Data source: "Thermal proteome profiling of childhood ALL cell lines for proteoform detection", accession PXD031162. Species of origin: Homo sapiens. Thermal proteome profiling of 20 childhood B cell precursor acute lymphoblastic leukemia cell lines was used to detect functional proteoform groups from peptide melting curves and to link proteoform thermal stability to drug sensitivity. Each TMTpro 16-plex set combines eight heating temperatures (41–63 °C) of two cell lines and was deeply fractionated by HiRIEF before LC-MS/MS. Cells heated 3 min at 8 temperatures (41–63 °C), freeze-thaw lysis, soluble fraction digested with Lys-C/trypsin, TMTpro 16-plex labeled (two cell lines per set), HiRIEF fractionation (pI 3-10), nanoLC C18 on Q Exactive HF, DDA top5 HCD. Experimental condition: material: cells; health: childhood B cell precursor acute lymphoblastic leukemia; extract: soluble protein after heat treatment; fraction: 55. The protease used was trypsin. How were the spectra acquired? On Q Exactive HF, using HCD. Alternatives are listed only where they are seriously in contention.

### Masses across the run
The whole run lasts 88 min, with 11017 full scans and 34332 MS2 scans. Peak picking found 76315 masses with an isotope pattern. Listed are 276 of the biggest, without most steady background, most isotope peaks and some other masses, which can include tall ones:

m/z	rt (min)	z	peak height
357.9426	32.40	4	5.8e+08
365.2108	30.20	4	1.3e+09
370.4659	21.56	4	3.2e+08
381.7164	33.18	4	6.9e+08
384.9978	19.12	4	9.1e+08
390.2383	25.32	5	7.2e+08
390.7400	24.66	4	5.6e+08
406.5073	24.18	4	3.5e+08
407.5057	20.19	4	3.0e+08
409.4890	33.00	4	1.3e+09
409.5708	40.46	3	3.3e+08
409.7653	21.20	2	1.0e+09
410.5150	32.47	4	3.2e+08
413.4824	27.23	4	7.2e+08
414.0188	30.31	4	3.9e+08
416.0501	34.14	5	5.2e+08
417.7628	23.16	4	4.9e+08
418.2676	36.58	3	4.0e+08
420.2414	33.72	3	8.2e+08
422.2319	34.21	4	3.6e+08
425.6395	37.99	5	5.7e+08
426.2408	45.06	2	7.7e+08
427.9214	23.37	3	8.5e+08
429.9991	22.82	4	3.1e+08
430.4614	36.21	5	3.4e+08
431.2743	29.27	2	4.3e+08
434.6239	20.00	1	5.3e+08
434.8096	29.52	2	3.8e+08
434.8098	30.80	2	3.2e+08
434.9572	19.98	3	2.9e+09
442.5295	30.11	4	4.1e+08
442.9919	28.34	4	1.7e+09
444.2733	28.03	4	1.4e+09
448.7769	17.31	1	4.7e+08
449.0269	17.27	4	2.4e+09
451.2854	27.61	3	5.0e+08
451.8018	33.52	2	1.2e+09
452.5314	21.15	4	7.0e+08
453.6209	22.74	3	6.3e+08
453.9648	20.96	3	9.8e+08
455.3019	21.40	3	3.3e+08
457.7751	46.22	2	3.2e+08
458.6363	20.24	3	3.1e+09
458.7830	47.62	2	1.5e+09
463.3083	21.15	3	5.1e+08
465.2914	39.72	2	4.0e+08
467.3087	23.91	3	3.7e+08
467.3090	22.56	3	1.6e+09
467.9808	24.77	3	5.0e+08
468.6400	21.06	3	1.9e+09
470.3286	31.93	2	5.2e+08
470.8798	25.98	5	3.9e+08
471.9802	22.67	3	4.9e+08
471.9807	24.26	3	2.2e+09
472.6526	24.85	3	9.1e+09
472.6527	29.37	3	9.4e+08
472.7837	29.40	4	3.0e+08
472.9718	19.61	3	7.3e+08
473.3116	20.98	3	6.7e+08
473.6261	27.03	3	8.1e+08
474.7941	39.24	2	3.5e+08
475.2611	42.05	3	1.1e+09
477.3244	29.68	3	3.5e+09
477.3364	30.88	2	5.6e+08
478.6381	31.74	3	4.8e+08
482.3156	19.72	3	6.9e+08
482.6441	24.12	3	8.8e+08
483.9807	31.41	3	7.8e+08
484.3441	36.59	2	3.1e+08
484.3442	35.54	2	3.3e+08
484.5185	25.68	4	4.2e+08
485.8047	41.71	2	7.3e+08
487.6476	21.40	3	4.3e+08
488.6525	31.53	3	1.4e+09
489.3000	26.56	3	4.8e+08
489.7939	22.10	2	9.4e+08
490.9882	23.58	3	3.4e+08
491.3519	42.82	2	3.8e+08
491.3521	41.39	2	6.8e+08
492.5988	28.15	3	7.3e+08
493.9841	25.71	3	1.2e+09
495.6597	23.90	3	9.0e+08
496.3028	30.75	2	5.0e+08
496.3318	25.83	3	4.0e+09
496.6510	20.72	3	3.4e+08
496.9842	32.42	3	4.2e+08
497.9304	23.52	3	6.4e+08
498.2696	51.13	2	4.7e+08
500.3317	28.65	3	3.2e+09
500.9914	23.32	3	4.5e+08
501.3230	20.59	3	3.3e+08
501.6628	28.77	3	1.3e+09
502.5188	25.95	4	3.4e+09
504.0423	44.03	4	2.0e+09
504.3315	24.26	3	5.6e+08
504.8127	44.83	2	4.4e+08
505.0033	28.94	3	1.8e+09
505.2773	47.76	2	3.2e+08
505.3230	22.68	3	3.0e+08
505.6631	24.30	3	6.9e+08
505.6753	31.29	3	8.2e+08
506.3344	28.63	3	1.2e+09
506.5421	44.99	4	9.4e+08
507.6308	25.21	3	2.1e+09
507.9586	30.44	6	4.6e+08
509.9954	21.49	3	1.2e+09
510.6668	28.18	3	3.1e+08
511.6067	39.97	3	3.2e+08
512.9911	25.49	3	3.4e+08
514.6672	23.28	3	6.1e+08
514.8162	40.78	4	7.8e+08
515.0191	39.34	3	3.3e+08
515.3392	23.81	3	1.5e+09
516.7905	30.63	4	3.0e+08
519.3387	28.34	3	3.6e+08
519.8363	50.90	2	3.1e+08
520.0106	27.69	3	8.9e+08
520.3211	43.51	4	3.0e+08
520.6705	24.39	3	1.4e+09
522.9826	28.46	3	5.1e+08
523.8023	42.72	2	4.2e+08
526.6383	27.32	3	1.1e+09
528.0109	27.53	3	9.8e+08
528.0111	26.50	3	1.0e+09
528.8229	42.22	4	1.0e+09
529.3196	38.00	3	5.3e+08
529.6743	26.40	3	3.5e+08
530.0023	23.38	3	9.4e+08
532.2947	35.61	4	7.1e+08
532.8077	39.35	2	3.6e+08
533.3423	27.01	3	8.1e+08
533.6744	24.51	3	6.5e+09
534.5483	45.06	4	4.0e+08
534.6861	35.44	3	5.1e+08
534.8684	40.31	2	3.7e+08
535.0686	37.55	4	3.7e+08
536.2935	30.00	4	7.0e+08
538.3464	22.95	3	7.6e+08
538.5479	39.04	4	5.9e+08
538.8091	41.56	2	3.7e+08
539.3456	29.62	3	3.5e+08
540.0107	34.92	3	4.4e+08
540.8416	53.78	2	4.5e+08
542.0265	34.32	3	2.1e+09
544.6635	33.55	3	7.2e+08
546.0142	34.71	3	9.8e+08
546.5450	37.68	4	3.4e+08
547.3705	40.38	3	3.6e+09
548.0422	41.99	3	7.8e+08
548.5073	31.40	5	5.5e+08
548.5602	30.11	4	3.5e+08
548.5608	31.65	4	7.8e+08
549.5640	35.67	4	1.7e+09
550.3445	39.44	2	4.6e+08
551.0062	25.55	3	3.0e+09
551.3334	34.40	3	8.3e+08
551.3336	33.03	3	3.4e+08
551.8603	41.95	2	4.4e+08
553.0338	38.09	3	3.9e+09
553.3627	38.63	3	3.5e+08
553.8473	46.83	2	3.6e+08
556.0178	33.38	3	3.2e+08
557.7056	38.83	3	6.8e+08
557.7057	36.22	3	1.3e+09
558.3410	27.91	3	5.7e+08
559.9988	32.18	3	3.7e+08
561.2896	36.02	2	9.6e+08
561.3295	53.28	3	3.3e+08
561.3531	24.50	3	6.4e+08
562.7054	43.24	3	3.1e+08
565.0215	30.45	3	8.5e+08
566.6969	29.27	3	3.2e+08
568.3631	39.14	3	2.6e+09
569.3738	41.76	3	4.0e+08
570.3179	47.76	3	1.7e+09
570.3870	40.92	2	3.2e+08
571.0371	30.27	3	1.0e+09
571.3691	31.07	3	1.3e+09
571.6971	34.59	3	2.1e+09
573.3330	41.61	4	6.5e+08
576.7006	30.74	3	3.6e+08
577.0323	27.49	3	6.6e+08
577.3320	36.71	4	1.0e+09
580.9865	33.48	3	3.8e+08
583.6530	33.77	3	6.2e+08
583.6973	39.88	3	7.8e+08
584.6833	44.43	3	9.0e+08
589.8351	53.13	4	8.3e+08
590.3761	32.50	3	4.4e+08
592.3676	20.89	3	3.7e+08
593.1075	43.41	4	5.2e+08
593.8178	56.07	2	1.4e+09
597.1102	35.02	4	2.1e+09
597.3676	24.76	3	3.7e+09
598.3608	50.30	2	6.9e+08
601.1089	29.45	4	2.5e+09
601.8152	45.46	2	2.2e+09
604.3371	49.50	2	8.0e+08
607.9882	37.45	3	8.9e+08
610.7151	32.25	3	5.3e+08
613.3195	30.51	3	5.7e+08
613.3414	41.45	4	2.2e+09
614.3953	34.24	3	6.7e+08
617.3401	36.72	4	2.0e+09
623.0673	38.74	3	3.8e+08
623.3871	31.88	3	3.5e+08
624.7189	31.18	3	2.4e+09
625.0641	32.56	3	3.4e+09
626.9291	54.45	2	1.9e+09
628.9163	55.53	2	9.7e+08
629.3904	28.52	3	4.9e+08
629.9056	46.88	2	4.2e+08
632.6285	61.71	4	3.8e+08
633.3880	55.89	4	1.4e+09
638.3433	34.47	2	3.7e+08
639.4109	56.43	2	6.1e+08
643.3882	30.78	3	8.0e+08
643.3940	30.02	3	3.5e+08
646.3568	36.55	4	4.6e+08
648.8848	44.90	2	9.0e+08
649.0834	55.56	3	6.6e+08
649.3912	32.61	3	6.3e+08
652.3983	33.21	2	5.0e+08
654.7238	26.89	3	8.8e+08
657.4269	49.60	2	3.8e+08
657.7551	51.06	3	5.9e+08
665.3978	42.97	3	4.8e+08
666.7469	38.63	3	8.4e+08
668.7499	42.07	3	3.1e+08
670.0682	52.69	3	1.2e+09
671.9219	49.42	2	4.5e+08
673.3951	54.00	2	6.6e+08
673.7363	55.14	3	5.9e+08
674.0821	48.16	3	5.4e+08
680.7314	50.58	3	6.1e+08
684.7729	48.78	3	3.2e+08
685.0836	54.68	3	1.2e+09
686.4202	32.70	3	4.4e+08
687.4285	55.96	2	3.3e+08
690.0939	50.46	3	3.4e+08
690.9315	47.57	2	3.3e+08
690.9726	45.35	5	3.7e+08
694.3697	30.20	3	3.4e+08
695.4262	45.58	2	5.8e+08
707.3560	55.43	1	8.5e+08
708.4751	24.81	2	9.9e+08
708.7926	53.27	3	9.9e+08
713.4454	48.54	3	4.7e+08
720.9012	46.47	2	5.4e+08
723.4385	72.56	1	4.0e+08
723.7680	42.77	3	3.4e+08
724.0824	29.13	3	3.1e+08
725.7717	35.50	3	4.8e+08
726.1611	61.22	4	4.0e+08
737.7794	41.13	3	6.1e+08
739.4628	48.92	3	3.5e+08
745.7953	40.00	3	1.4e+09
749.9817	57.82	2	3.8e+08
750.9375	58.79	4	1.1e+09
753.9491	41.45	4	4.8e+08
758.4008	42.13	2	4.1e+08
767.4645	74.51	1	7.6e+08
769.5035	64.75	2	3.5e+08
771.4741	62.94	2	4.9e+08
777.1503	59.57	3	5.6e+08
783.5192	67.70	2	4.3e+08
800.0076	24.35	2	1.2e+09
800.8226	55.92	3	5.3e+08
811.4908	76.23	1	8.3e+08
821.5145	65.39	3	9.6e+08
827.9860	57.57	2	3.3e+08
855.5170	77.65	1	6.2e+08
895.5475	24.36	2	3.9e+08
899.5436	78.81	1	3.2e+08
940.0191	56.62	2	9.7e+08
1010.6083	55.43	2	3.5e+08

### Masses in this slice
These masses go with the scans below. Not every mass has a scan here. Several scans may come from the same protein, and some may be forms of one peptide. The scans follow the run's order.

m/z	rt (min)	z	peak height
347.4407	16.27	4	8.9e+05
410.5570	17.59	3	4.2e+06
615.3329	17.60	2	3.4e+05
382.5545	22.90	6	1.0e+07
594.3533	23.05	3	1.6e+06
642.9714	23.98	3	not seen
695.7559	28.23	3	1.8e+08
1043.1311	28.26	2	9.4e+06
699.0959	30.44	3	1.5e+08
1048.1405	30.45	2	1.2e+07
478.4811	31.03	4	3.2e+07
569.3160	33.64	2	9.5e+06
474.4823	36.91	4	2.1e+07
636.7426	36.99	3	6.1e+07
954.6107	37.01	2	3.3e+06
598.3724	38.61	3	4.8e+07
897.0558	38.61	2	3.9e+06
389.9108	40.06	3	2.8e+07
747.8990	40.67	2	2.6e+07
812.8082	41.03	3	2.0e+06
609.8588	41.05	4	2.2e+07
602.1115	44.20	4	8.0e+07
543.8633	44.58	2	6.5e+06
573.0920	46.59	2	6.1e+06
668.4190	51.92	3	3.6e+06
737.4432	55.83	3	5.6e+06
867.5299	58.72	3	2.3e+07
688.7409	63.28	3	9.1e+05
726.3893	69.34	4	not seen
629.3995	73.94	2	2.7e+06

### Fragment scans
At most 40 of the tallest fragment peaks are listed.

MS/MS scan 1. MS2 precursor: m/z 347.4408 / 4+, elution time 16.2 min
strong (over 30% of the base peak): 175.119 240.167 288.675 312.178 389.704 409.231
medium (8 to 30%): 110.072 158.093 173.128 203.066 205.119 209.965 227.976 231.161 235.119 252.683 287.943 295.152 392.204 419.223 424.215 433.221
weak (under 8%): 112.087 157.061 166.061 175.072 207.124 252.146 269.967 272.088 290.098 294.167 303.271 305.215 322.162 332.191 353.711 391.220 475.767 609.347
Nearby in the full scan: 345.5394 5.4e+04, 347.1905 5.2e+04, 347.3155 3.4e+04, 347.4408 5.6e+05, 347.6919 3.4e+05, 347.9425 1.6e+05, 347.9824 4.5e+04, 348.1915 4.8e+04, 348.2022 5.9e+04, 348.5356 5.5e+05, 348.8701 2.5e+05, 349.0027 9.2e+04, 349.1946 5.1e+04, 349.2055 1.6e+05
Interpreted peaks:
  175.12 y1
  312.18 y2
  409.23 y3
  205.12 y3++
  609.35 y5
  231.16 b1++
  288.68 b2++
  332.19 b3++
  389.70 b4++
  433.22 b5++
  158.09 y1-NH3
  294.17 y2-H2O
  295.15 y2-NH3
  391.22 y3-H2O
  392.20 y3-NH3
  424.22 b5-H2O++
  175.07 int N[+0.9840]S-CO
  203.07 int N[+0.9840]S
  207.12 int PH-CO
  235.12 int PH
  272.09 int SDS-H2O
  290.10 int SDS
  110.07 imm(H)
  112.09 imm(R-NH3)
  305.22 tag ion
First choice: [+304.2071]-RN[+0.9840]SDSLPHR, 99%

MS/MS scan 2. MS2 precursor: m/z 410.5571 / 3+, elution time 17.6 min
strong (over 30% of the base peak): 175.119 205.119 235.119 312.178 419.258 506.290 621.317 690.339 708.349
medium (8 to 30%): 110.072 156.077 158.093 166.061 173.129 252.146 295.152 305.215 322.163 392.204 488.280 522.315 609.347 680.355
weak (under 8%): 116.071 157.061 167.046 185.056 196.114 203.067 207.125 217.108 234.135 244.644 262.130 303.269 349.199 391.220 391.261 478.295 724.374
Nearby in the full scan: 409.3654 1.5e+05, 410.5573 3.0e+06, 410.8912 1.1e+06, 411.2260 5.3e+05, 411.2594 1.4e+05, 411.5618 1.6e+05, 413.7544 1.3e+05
Relative to scan 1, the neutral mass is about 157.08 Da lighter. The peaks in common include that scan's y1, y2, y3++ and y5.
Interpreted peaks:
  175.12 y1
  312.18 y2
  205.12 y3++
  522.32 y4
  609.35 y5
  724.37 y6
  419.26 b1
  506.29 b2
  621.32 b3
  708.35 b4
  158.09 y1-NH3
  295.15 y2-NH3
  391.22 y3-H2O
  392.20 y3-NH3
  488.28 b2-H2O
  690.34 b4-H2O
  391.26 a1
  478.30 a2
  680.36 a4
  185.06 int SD-H2O
  203.07 int SD
  207.13 int PH-CO
  235.12 int PH
  110.07 imm(H)
  305.22 tag ion
First choice: [+304.2071]-NSDSLPHR, 99%

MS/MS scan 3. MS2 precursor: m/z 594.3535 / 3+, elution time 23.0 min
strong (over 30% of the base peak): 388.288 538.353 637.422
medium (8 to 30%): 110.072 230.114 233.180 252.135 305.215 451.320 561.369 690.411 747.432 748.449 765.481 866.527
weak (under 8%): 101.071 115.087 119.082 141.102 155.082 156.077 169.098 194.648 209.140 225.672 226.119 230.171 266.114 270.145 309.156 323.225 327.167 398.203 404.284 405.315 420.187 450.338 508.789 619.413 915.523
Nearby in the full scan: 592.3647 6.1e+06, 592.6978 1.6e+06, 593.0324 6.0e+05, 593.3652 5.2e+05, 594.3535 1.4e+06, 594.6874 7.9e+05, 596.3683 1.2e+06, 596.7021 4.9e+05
Interpreted peaks:
  451.32 y1
  538.35 y2
  637.42 y3
  765.48 y4
  866.53 y5
  561.37 b2
  690.41 b3
  747.43 b4
  915.52 b6
  508.79 b7++
  619.41 y3-H2O
  748.45 y4-NH3
  405.32 a1
  141.10 int PA-CO
  155.08 int GP
  169.10 int PA
  226.12 int GPA
  230.11 int TQ
  252.14 int PAT-H2O
  270.15 int PAT
  327.17 int GPAT
  398.20 int PATQ
  101.07 imm(Q)
  305.22 tag ion
First choice: K[+304.2071]QEGPATQVSK[+304.2071], 95%

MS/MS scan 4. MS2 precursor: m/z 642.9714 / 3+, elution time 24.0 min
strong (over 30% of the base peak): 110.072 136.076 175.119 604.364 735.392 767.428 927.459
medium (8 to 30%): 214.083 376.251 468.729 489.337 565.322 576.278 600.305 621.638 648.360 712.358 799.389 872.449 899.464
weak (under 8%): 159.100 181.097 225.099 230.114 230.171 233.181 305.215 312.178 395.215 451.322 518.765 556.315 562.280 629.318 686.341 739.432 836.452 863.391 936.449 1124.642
Interpreted peaks:
  175.12 y1
  312.18 y2
  230.11 y3++
  629.32 y5
  863.39 y7
  376.25 b1
  489.34 b2
  604.36 b3
  767.43 b4
  927.46 b5
  576.28 b7++
  395.22 y3-CH4SO
  565.32 y5-CH4SO
  712.36 y6-CH4SO
  799.39 y7-CH4SO
  936.45 y8-CH4SO
  739.43 a4
  899.46 a5
  621.64 prec-CH4SO+++
  225.10 int HS
  110.07 imm(H)
  136.08 imm(Y)
  305.22 tag ion
First choice: [+304.2071]-ALDYC[+57.0215]HSM[+15.9949]GIM[+15.9949]HR, 99%

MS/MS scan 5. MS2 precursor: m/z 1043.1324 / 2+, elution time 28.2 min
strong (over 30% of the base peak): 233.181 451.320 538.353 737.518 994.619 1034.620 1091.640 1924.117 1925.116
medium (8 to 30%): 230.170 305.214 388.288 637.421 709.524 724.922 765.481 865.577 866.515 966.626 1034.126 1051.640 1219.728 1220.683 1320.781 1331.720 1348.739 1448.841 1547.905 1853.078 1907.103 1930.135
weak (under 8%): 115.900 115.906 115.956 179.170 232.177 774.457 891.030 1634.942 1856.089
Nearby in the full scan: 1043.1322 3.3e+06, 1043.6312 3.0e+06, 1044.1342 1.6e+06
Relative to scan 3, this peptide measures about 304.21 Da heavier. Shared peaks include scan 3's y1, y2, y3 and y4. Moved by the same mass: that scan's b2 to 865.58, b3 to 994.62, b4 to 1051.64, b6 to 1219.73.
Interpreted peaks:
  451.32 y1
  538.35 y2
  637.42 y3
  765.48 y4
  1034.62 y7
  1091.64 y8
  1220.68 y9
  1348.74 y10
  737.52 b1
  865.58 b2
  994.62 b3
  1051.64 b4
  1219.73 b6
  1320.78 b7
  1448.84 b8
  724.92 b8++
  1547.91 b9
  774.46 b9++
  1634.94 b10
  1331.72 y10-NH3
  709.52 a1
  966.63 a3
  1034.13 prec-H2O++
  305.21 tag ion
First choice: [+304.2071]-K[+304.2071]QEGPATQVSK[+304.2071], 99%

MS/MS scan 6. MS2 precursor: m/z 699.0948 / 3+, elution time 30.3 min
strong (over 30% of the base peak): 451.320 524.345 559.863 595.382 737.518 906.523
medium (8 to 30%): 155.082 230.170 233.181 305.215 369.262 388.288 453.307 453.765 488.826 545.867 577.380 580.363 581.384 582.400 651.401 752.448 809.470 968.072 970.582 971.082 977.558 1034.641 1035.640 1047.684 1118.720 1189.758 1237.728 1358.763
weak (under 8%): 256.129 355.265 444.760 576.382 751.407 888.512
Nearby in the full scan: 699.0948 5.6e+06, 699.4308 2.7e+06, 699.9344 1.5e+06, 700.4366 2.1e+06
Interpreted peaks:
  451.32 y1
  580.36 y2
  651.40 y3
  752.45 y4
  809.47 y5
  906.52 y6
  453.77 y6++
  977.56 y7
  1358.76 y12
  737.52 b1
  369.26 b1++
  453.31 b3++
  488.83 b4++
  1047.68 b5
  524.35 b5++
  1118.72 b6
  559.86 b6++
  1189.76 b7
  595.38 b7++
  888.51 y6-H2O
  444.76 y6-H2O++
  155.08 int PG
  256.13 int PGT
  305.22 tag ion
First choice: [+304.2071]-K[+304.2071]PAAAAAPGTAEK[+304.2071], 99%

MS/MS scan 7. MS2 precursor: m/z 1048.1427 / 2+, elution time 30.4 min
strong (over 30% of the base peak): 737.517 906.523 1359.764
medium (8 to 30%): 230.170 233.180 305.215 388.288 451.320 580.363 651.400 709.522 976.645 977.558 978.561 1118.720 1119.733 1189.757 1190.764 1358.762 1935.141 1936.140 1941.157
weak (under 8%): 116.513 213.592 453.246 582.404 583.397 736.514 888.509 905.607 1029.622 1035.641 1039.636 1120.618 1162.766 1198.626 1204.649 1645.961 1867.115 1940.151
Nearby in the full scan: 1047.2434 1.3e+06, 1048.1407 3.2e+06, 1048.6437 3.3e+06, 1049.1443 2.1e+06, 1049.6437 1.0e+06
Same neutral mass as scan 6, in a different charge state and at about the same time. The peaks in common include that scan's b6, b7, y1, y2, y3, y6, y7 and y12.
Interpreted peaks:
  451.32 y1
  580.36 y2
  651.40 y3
  906.52 y6
  977.56 y7
  1358.76 y12
  737.52 b1
  905.61 b3
  976.65 b4
  1118.72 b6
  1189.76 b7
  888.51 y6-H2O
  709.52 a1
  1039.64 prec-NH3++
  453.25 int PAAAAA
  305.22 tag ion
  978.56 y7 iso1
  1119.73 b6 iso1
  1190.76 b7 iso1
First choice: [+304.2071]-K[+304.2071]PAAAAAPGTAEK[+304.2071], 99%

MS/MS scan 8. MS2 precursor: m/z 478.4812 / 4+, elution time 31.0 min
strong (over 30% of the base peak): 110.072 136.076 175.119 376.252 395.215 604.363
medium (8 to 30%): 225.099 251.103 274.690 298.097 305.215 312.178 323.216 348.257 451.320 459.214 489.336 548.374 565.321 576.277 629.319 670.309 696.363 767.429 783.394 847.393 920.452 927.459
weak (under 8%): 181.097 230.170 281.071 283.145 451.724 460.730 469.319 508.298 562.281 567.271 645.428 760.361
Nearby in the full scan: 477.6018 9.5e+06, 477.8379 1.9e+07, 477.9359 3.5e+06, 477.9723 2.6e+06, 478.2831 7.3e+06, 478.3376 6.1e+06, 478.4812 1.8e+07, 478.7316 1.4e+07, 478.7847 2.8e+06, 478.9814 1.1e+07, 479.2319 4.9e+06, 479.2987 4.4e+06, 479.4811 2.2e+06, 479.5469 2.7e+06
Compared with scan 4, the neutral mass is about 16.00 Da lighter. Recurring here: that scan's b2, b3, b4, b5, b7++, y1, y2 and y5. Moved by the same mass: that scan's y7 to 847.39.
Interpreted peaks:
  175.12 y1
  312.18 y2
  459.21 y3
  629.32 y5
  760.36 y6
  847.39 y7
  376.25 b1
  489.34 b2
  604.36 b3
  767.43 b4
  927.46 b5
  576.28 b7++
  670.31 b9++
  395.22 y3-CH4SO
  508.30 y4-CH4SO
  565.32 y5-CH4SO
  696.36 y6-CH4SO
  783.39 y7-CH4SO
  920.45 y8-CH4SO
  567.27 b7-H2O++
  348.26 a1
  225.10 int HS
  298.10 int C[+57.0215]H
  110.07 imm(H)
  136.08 imm(Y)
  305.22 tag ion
First choice: [+304.2071]-ALDYC[+57.0215]HSMGIM[+15.9949]HR, 99%

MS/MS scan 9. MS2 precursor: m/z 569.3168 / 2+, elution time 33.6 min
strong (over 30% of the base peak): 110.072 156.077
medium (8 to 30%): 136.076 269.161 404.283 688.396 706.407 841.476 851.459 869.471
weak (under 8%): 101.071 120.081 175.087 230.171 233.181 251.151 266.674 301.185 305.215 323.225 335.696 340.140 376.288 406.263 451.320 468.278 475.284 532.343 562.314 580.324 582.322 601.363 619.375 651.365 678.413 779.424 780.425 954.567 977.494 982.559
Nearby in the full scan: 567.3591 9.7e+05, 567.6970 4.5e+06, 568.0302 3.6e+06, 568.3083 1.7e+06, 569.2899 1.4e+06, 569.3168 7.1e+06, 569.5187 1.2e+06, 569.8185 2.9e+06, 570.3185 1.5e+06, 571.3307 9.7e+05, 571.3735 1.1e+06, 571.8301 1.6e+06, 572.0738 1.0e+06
Interpreted peaks:
  156.08 y1
  269.16 y2
  404.28 b1
  532.34 b2
  619.38 b3
  706.41 b4
  869.47 b5
  982.56 b6
  251.15 y2-H2O
  601.36 b3-H2O
  688.40 b4-H2O
  851.46 b5-H2O
  376.29 a1
  678.41 a4
  841.48 a5
  101.07 imm(Q)
  110.07 imm(H)
  136.08 imm(Y)
  305.22 tag ion
First choice: [+304.2071]-VQSSYLH, 99%

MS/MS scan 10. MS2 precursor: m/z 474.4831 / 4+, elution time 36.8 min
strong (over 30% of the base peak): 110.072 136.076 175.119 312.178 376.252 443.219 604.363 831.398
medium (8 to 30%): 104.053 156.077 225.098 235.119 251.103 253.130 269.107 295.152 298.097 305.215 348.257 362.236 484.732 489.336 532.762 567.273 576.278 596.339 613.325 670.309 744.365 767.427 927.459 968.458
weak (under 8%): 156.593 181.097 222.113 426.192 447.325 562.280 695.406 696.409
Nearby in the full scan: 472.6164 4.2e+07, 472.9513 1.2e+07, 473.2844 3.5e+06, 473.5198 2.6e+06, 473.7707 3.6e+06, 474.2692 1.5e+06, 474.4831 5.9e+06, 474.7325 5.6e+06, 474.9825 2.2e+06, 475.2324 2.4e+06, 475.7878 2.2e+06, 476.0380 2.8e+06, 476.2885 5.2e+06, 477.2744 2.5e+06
Against scan 8, the neutral mass is about 15.99 Da lighter. The peaks in common include scan 8's b2, b3, b4, b5, b7++, b9++, y1 and y2. Shifted by that mass: that scan's y3 to 443.22, y5 to 613.33, y6 to 744.37, y7 to 831.40.
Interpreted peaks:
  175.12 y1
  312.18 y2
  156.59 y2++
  443.22 y3
  222.11 y3++
  613.33 y5
  744.37 y6
  831.40 y7
  968.46 y8
  484.73 y8++
  376.25 b1
  489.34 b2
  604.36 b3
  767.43 b4
  927.46 b5
  532.76 b6++
  576.28 b7++
  670.31 b9++
  295.15 y2-NH3
  426.19 y3-NH3
  567.27 b7-H2O++
  348.26 a1
  225.10 int HS
  269.11 int MH
  298.10 int C[+57.0215]H
  104.05 imm(M)
  110.07 imm(H)
  136.08 imm(Y)
  305.22 tag ion
First choice: [+304.2071]-ALDYC[+57.0215]HSMGIMHR, 99%

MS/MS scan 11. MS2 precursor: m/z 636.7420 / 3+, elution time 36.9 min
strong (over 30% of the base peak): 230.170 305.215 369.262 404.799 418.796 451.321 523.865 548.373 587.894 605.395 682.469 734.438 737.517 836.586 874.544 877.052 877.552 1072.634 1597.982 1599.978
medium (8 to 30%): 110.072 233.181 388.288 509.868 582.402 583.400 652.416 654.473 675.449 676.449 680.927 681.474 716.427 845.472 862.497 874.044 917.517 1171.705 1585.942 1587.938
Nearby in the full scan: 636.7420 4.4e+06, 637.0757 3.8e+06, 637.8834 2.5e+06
Interpreted peaks:
  451.32 y1
  548.37 y2
  605.40 y3
  734.44 y4
  862.50 y5
  1072.63 y7
  1171.71 y8
  737.52 b1
  369.26 b1++
  836.59 b2
  418.80 b2++
  523.87 b4++
  587.89 b5++
  652.42 b6++
  680.93 b7++
  716.43 y4-H2O
  845.47 y5-NH3
  305.22 tag ion
First choice: [+304.2071]-K[+304.2071]VPLQEGPK[+304.2071], 99%

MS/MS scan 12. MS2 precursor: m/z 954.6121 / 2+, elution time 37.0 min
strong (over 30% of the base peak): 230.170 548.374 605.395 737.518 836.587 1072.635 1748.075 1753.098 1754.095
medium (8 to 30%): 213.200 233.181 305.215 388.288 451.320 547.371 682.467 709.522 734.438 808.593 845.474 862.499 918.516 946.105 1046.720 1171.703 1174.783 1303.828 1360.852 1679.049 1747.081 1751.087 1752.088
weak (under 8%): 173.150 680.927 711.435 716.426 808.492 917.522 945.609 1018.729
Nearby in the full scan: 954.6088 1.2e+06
Same neutral mass as scan 11, in a different charge state and at about the same time. Recurring here: that scan's b7++, y1, y2, y3, y4, y5, y7 and y8.
Interpreted peaks:
  451.32 y1
  548.37 y2
  605.40 y3
  734.44 y4
  862.50 y5
  1072.64 y7
  1171.70 y8
  737.52 b1
  836.59 b2
  1046.72 b4
  1174.78 b5
  1303.83 b6
  1360.85 b7
  680.93 b7++
  716.43 y4-H2O
  845.47 y5-NH3
  709.52 a1
  808.59 a2
  1018.73 a4
  945.61 prec-H2O++
  946.11 prec-NH3++
  305.22 tag ion
First choice: [+304.2071]-K[+304.2071]VPLQEGPK[+304.2071], 99%

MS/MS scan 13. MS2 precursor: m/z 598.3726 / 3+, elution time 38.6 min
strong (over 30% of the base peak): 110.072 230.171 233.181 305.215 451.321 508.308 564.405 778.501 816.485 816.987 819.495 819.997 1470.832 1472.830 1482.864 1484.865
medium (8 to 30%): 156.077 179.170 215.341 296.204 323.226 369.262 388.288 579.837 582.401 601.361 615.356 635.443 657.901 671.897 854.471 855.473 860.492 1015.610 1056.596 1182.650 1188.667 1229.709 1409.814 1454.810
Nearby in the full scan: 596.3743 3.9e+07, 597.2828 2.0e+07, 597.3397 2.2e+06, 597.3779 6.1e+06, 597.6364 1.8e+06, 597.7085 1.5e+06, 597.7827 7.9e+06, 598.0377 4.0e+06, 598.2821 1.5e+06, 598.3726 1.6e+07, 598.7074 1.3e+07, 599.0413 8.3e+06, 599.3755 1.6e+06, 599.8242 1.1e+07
Interpreted peaks:
  451.32 y1
  564.41 y2
  635.44 y3
  778.50 y4
  1056.60 y6
  369.26 b1++
  1015.61 b3
  508.31 b3++
  579.84 b4++
  1229.71 b5
  615.36 b5++
  671.90 b6++
  305.22 tag ion
First choice: [+304.2071]-K[+304.2071]YDE[+14.0157]AIK[+304.2071], 90%

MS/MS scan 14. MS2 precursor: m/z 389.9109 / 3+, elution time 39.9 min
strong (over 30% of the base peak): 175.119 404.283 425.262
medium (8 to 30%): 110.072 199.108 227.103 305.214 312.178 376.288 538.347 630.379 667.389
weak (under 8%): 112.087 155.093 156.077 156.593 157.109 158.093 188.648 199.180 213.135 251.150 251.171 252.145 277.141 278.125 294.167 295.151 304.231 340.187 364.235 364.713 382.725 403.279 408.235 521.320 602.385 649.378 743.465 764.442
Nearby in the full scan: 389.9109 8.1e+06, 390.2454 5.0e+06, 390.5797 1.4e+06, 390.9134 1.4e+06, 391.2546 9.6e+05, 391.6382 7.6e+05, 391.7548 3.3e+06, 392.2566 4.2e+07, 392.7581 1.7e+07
Interpreted peaks:
  175.12 y1
  312.18 y2
  156.59 y2++
  425.26 y3
  213.14 y3++
  538.35 y4
  667.39 y5
  764.44 y6
  382.73 y6++
  404.28 b1
  630.38 b3
  743.47 b4
  157.11 y1-H2O
  158.09 y1-NH3
  294.17 y2-H2O
  295.15 y2-NH3
  408.24 y3-NH3
  521.32 y4-NH3
  649.38 y5-H2O
  376.29 a1
  602.39 a3
  199.11 int PE-CO
  227.10 int PE
  251.15 int LH
  340.19 int PEL
  364.24 int LLH
  110.07 imm(H)
  112.09 imm(R-NH3)
  305.21 tag ion
First choice: [+304.2071]-VPELLHR, 99%

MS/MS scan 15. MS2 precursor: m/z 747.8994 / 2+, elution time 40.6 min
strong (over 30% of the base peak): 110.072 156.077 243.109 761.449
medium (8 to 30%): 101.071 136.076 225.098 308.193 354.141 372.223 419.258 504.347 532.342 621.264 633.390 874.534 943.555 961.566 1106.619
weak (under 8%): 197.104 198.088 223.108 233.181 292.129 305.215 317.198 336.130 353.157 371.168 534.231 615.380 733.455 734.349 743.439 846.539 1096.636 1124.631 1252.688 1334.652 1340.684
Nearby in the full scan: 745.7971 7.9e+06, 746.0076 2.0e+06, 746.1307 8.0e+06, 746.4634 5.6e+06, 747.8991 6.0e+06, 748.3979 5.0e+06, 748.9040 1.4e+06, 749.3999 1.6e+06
Interpreted peaks:
  156.08 y1
  243.11 y2
  371.17 y3
  534.23 y4
  621.26 y5
  734.35 y6
  419.26 b1
  532.34 b2
  633.39 b3
  761.45 b4
  874.53 b5
  961.57 b6
  1124.63 b7
  1252.69 b8
  225.10 y2-H2O
  353.16 y3-H2O
  354.14 y3-NH3
  615.38 b3-H2O
  743.44 b4-H2O
  943.56 b6-H2O
  1106.62 b7-H2O
  504.35 a2
  733.46 a4
  846.54 a5
  1096.64 a7
  292.13 int YQ
  101.07 imm(Q)
  110.07 imm(H)
  136.08 imm(Y)
  305.22 tag ion
First choice: [+304.2071]-NITQLSYQSH, 99%

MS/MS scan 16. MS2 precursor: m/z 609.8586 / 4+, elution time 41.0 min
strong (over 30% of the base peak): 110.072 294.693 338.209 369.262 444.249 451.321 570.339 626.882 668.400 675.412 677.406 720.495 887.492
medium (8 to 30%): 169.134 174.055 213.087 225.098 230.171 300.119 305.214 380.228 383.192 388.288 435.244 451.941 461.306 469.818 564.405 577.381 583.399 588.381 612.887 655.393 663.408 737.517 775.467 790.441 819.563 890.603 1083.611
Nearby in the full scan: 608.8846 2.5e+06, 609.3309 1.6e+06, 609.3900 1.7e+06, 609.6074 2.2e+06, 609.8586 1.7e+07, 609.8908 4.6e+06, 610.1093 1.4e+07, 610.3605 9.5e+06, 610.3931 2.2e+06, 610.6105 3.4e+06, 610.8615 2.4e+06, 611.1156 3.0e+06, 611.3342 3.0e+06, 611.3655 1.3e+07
Interpreted peaks:
  451.32 y1
  588.38 y2
  294.69 y2++
  675.41 y3
  338.21 y3++
  790.44 y4
  887.49 y5
  444.25 y5++
  1083.61 y7
  737.52 b1
  369.26 b1++
  461.31 b3++
  570.34 b4++
  626.88 b5++
  677.41 b6++
  775.47 b8++
  435.24 y5-H2O++
  668.40 b6-H2O++
  213.09 int PD
  225.10 int SH
  300.12 int PDS
  110.07 imm(H)
  305.21 tag ion
First choice: [+304.2071]-K[+304.2071]PSW[+31.9898]LTPVPDSHK[+304.2071], 90%

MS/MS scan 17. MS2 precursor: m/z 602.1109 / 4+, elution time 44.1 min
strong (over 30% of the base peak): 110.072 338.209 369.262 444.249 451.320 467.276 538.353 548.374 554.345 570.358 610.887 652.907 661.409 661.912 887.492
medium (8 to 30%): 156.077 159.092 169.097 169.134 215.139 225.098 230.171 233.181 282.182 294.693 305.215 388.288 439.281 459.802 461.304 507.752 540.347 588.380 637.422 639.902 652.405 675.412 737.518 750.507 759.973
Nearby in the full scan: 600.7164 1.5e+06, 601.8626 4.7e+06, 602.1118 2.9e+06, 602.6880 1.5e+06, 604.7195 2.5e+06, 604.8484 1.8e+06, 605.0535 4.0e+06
Interpreted peaks:
  451.32 y1
  588.38 y2
  294.69 y2++
  675.41 y3
  338.21 y3++
  887.49 y5
  444.25 y5++
  737.52 b1
  369.26 b1++
  461.30 b3++
  554.35 b4++
  610.89 b5++
  661.41 b6++
  652.41 b6-H2O++
  215.14 int LT
  225.10 int SH
  110.07 imm(H)
  159.09 imm(W)
  305.22 tag ion
  652.91 b6-H2O++ iso1
  661.91 b6++ iso1
First choice: [+304.2071]-K[+304.2071]PSWLTPVPDSHK[+304.2071] as its M+1 isotope, 99%

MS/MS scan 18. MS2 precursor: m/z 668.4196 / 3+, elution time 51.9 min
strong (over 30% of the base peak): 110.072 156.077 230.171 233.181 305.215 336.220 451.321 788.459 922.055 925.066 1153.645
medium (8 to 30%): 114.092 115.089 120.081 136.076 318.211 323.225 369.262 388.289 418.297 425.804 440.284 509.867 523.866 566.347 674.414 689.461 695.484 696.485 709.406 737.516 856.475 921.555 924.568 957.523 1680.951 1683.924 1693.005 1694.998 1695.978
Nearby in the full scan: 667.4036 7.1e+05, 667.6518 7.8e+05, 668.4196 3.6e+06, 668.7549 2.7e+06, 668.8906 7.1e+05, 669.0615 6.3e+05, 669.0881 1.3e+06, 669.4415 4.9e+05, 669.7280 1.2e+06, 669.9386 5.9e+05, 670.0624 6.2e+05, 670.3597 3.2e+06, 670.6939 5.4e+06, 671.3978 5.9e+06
Interpreted peaks:
  451.32 y1
  566.35 y2
  709.41 y3
  856.48 y4
  957.52 y5
  1153.65 y7
  737.52 b1
  369.26 b1++
  425.80 b2++
  523.87 b4++
  120.08 imm(F)
  305.22 tag ion
First choice: [+304.2071]-K[+304.2071]LPVTFE[+14.0157]DK[+304.2071], 90%

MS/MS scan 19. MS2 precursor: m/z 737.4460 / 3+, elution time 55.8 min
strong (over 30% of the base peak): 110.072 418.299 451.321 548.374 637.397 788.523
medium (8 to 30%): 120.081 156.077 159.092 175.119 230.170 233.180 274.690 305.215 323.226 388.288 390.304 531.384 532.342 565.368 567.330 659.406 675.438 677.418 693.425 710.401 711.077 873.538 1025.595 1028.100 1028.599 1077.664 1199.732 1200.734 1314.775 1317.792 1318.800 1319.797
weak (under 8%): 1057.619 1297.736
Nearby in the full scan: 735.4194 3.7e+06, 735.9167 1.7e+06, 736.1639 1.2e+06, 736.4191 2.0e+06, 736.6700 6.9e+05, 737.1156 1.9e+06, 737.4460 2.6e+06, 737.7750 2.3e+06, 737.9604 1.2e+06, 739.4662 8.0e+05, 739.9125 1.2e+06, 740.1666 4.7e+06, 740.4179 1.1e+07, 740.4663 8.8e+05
Interpreted peaks:
  451.32 y1
  548.37 y2
  274.69 y2++
  677.42 y3
  873.54 y5
  418.30 b1
  531.38 b2
  675.44 b4
  788.52 b5
  1199.73 b9
  659.41 y3-H2O
  390.30 a1
  110.07 imm(H)
  305.22 tag ion
  1200.73 b9 iso1
First choice: [+304.2071]-LISGLPSLNHPVEPK[+304.2071] as its M+1 isotope, 90%

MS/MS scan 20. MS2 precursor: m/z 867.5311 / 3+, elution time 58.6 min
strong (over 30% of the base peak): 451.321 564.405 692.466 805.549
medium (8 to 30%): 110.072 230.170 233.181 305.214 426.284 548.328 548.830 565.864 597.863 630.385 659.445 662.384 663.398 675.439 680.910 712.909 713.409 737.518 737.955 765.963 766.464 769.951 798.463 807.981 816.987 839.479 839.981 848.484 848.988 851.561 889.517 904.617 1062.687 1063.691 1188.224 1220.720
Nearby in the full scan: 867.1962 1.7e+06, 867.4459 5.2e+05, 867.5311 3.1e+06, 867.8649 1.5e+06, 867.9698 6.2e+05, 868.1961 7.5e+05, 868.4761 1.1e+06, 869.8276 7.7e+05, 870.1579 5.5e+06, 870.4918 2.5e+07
Interpreted peaks:
  451.32 y1
  564.41 y2
  692.47 y3
  805.55 y4
  904.62 y5
  1062.69 y7
  737.52 b1
  851.56 b2
  426.28 b2++
  548.33 b4++
  597.86 b5++
  662.38 b6++
  712.91 b7++
  848.48 b10++
  675.44 y3-NH3
  839.48 b10-H2O++
  305.21 tag ion
  548.83 b4++ iso1
  713.41 b7++ iso1
  839.98 b10-H2O++ iso1
  848.99 b10++ iso1
  1063.69 y7 iso1
First choice: [+304.2071]-K[+304.2071]NPM[+15.9949]VETLGTVLQLK[+304.2071] as its M+1 isotope, 99%

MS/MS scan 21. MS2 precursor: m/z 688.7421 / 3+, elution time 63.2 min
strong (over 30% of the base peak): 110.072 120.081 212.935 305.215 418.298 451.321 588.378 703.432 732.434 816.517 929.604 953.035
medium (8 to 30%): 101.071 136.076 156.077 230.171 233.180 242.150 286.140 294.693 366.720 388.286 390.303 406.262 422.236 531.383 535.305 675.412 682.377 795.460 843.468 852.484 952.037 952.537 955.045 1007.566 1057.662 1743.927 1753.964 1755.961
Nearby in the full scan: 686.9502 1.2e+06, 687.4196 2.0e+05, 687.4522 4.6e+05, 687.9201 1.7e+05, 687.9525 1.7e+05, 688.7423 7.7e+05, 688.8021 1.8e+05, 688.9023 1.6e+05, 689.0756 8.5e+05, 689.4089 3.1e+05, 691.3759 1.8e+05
Interpreted peaks:
  451.32 y1
  588.38 y2
  294.69 y2++
  675.41 y3
  732.43 y4
  366.72 y4++
  1007.57 y6
  418.30 b1
  531.38 b2
  703.43 b4
  816.52 b5
  929.60 b6
  1057.66 b7
  843.47 y5-NH3
  422.24 y5-NH3++
  390.30 a1
  242.15 int LQ
  286.14 int IGD
  101.07 imm(Q)
  110.07 imm(H)
  120.08 imm(F)
  305.22 tag ion
First choice: [+304.2071]-IIGDLLQFQGSHK[+304.2071], 99%

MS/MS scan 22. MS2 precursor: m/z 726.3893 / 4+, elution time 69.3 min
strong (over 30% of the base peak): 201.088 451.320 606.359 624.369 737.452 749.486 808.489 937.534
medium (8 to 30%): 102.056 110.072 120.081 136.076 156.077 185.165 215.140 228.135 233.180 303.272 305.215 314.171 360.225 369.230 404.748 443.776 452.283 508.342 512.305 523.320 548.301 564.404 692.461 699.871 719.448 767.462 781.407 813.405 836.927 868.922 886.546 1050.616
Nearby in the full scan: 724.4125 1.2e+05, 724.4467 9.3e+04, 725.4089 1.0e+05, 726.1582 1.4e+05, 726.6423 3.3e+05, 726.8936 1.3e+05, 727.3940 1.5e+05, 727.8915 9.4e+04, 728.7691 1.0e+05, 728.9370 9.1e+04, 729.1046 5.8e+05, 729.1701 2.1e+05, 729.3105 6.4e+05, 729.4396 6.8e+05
Interpreted peaks:
  451.32 y1
  564.40 y2
  692.46 y3
  749.49 y4
  886.55 y5
  443.78 y5++
  512.31 y6++
  813.41 y10++
  452.28 b1
  523.32 b2
  624.37 b3
  737.45 b4
  808.49 b5
  937.53 b6
  1050.62 b7
  781.41 y10-CH4SO++
  868.92 y11-NH3++
  606.36 b3-H2O
  719.45 b4-H2O
  201.09 int AE
  215.14 int TL
  228.14 int VQ
  314.17 int LAE
  102.06 imm(E)
  110.07 imm(H)
  120.08 imm(F)
  136.08 imm(Y)
  305.22 tag ion
First choice: [+304.2071]-FATLAELVQYYM[+15.9949]EHHGQLK[+304.2071], 99%

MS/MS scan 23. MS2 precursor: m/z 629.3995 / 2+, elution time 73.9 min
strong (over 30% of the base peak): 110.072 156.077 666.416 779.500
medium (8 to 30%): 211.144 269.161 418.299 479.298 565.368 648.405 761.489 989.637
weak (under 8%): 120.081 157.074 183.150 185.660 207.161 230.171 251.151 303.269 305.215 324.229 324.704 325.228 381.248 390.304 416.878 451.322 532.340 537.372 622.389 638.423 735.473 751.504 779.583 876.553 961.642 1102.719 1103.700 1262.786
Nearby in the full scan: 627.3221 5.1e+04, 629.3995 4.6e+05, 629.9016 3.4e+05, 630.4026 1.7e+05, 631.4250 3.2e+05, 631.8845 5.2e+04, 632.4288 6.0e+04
Interpreted peaks:
  156.08 y1
  269.16 y2
  479.30 y4
  418.30 b1
  565.37 b2
  666.42 b3
  779.50 b4
  876.55 b5
  989.64 b6
  1102.72 b7
  251.15 y2-H2O
  648.41 b3-H2O
  761.49 b4-H2O
  390.30 a1
  537.37 a2
  638.42 a3
  751.50 a4
  961.64 a6
  183.15 int LP-CO
  211.14 int LP
  324.23 int LPL
  110.07 imm(H)
  120.08 imm(F)
  305.22 tag ion
First choice: [+304.2071]-LFTLPLLH, 99%

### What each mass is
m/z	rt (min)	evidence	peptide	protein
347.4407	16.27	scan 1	[+304.2071]-RN[+0.9840]SDSLPHR	NAA15
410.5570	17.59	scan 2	[+304.2071]-NSDSLPHR	NAA15
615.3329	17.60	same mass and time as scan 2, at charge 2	[+304.2071]-NSDSLPHR	NAA15
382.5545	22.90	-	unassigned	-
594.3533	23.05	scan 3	K[+304.2071]QEGPATQVSK[+304.2071]	TCOF1
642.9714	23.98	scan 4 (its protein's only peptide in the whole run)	[+304.2071]-ALDYC[+57.0215]HSM[+15.9949]GIM[+15.9949]HR	CSNK2A1 (or a close relative) (rests on one peptide)
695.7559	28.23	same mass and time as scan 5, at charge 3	[+304.2071]-K[+304.2071]QEGPATQVSK[+304.2071]	TCOF1
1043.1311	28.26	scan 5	[+304.2071]-K[+304.2071]QEGPATQVSK[+304.2071]	TCOF1
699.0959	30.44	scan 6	[+304.2071]-K[+304.2071]PAAAAAPGTAEK[+304.2071]	SERPINH1
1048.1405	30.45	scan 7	[+304.2071]-K[+304.2071]PAAAAAPGTAEK[+304.2071]	SERPINH1
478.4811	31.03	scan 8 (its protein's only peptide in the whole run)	[+304.2071]-ALDYC[+57.0215]HSMGIM[+15.9949]HR	CSNK2A1 (or a close relative) (rests on one peptide)
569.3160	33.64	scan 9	[+304.2071]-VQSSYLH	NAA25
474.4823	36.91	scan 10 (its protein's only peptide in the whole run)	[+304.2071]-ALDYC[+57.0215]HSMGIMHR	CSNK2A1 (or a close relative) (rests on one peptide)
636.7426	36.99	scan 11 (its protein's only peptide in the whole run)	[+304.2071]-K[+304.2071]VPLQEGPK[+304.2071]	PTPN12 (rests on one peptide)
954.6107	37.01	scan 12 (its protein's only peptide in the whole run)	[+304.2071]-K[+304.2071]VPLQEGPK[+304.2071]	PTPN12 (rests on one peptide)
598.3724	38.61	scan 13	[+304.2071]-K[+304.2071]YDE[+14.0157]AIK[+304.2071]	NAA15 (or a close relative)
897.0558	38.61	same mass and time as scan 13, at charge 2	[+304.2071]-K[+304.2071]YDE[+14.0157]AIK[+304.2071]	NAA15 (or a close relative)
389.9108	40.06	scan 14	[+304.2071]-VPELLHR	PSME4
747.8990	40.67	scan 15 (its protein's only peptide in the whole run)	[+304.2071]-NITQLSYQSH	INPP5B (rests on one peptide)
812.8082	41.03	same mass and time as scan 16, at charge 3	[+304.2071]-K[+304.2071]PSW[+31.9898]LTPVPDSHK[+304.2071]	PSME4
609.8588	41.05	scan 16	[+304.2071]-K[+304.2071]PSW[+31.9898]LTPVPDSHK[+304.2071]	PSME4
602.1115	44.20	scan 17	[+304.2071]-K[+304.2071]PSWLTPVPDSHK[+304.2071] as its M+1 isotope	PSME4
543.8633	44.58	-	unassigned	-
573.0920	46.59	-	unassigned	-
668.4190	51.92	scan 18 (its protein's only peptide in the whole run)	[+304.2071]-K[+304.2071]LPVTFE[+14.0157]DK[+304.2071]	ITSN2 (or a close relative) (rests on one peptide)
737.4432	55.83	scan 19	[+304.2071]-LISGLPSLNHPVEPK[+304.2071] as its M+1 isotope	NAA25
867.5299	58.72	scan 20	[+304.2071]-K[+304.2071]NPM[+15.9949]VETLGTVLQLK[+304.2071] as its M+1 isotope	PTPN11
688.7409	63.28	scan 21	[+304.2071]-IIGDLLQFQGSHK[+304.2071]	PSME4
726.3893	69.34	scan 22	[+304.2071]-FATLAELVQYYM[+15.9949]EHHGQLK[+304.2071]	PTPN11
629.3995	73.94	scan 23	[+304.2071]-LFTLPLLH	LRRC47

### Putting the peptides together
- Scans 1, 2 and 13: 3 peptides of N-alpha-acetyltransferase 15, NatA auxiliary subunit (NAA15, Q9BXJ9). These scans cover residues 95-101 and 757-765 of its 866 residues. 1 of the peptides could also come from a close relative.
- Scans 9 and 19: 2 peptides of N-alpha-acetyltransferase 25, NatB auxiliary subunit (NAA25, Q14CX7). These scans cover residues 696-710 and 945-951 of its 972 residues.
- Scans 14, 16, 17 and 21: 3 peptides of Proteasome activator complex subunit 4 (PSME4, Q14997). These scans cover residues 375-387, 896-908 and 1479-1485 of its 1843 residues.
- Scans 20 and 22: 2 peptides of Tyrosine-protein phosphatase non-receptor type 11 (PTPN11, Q06124). These scans cover residues 71-89 and 199-213 of its 593 residues.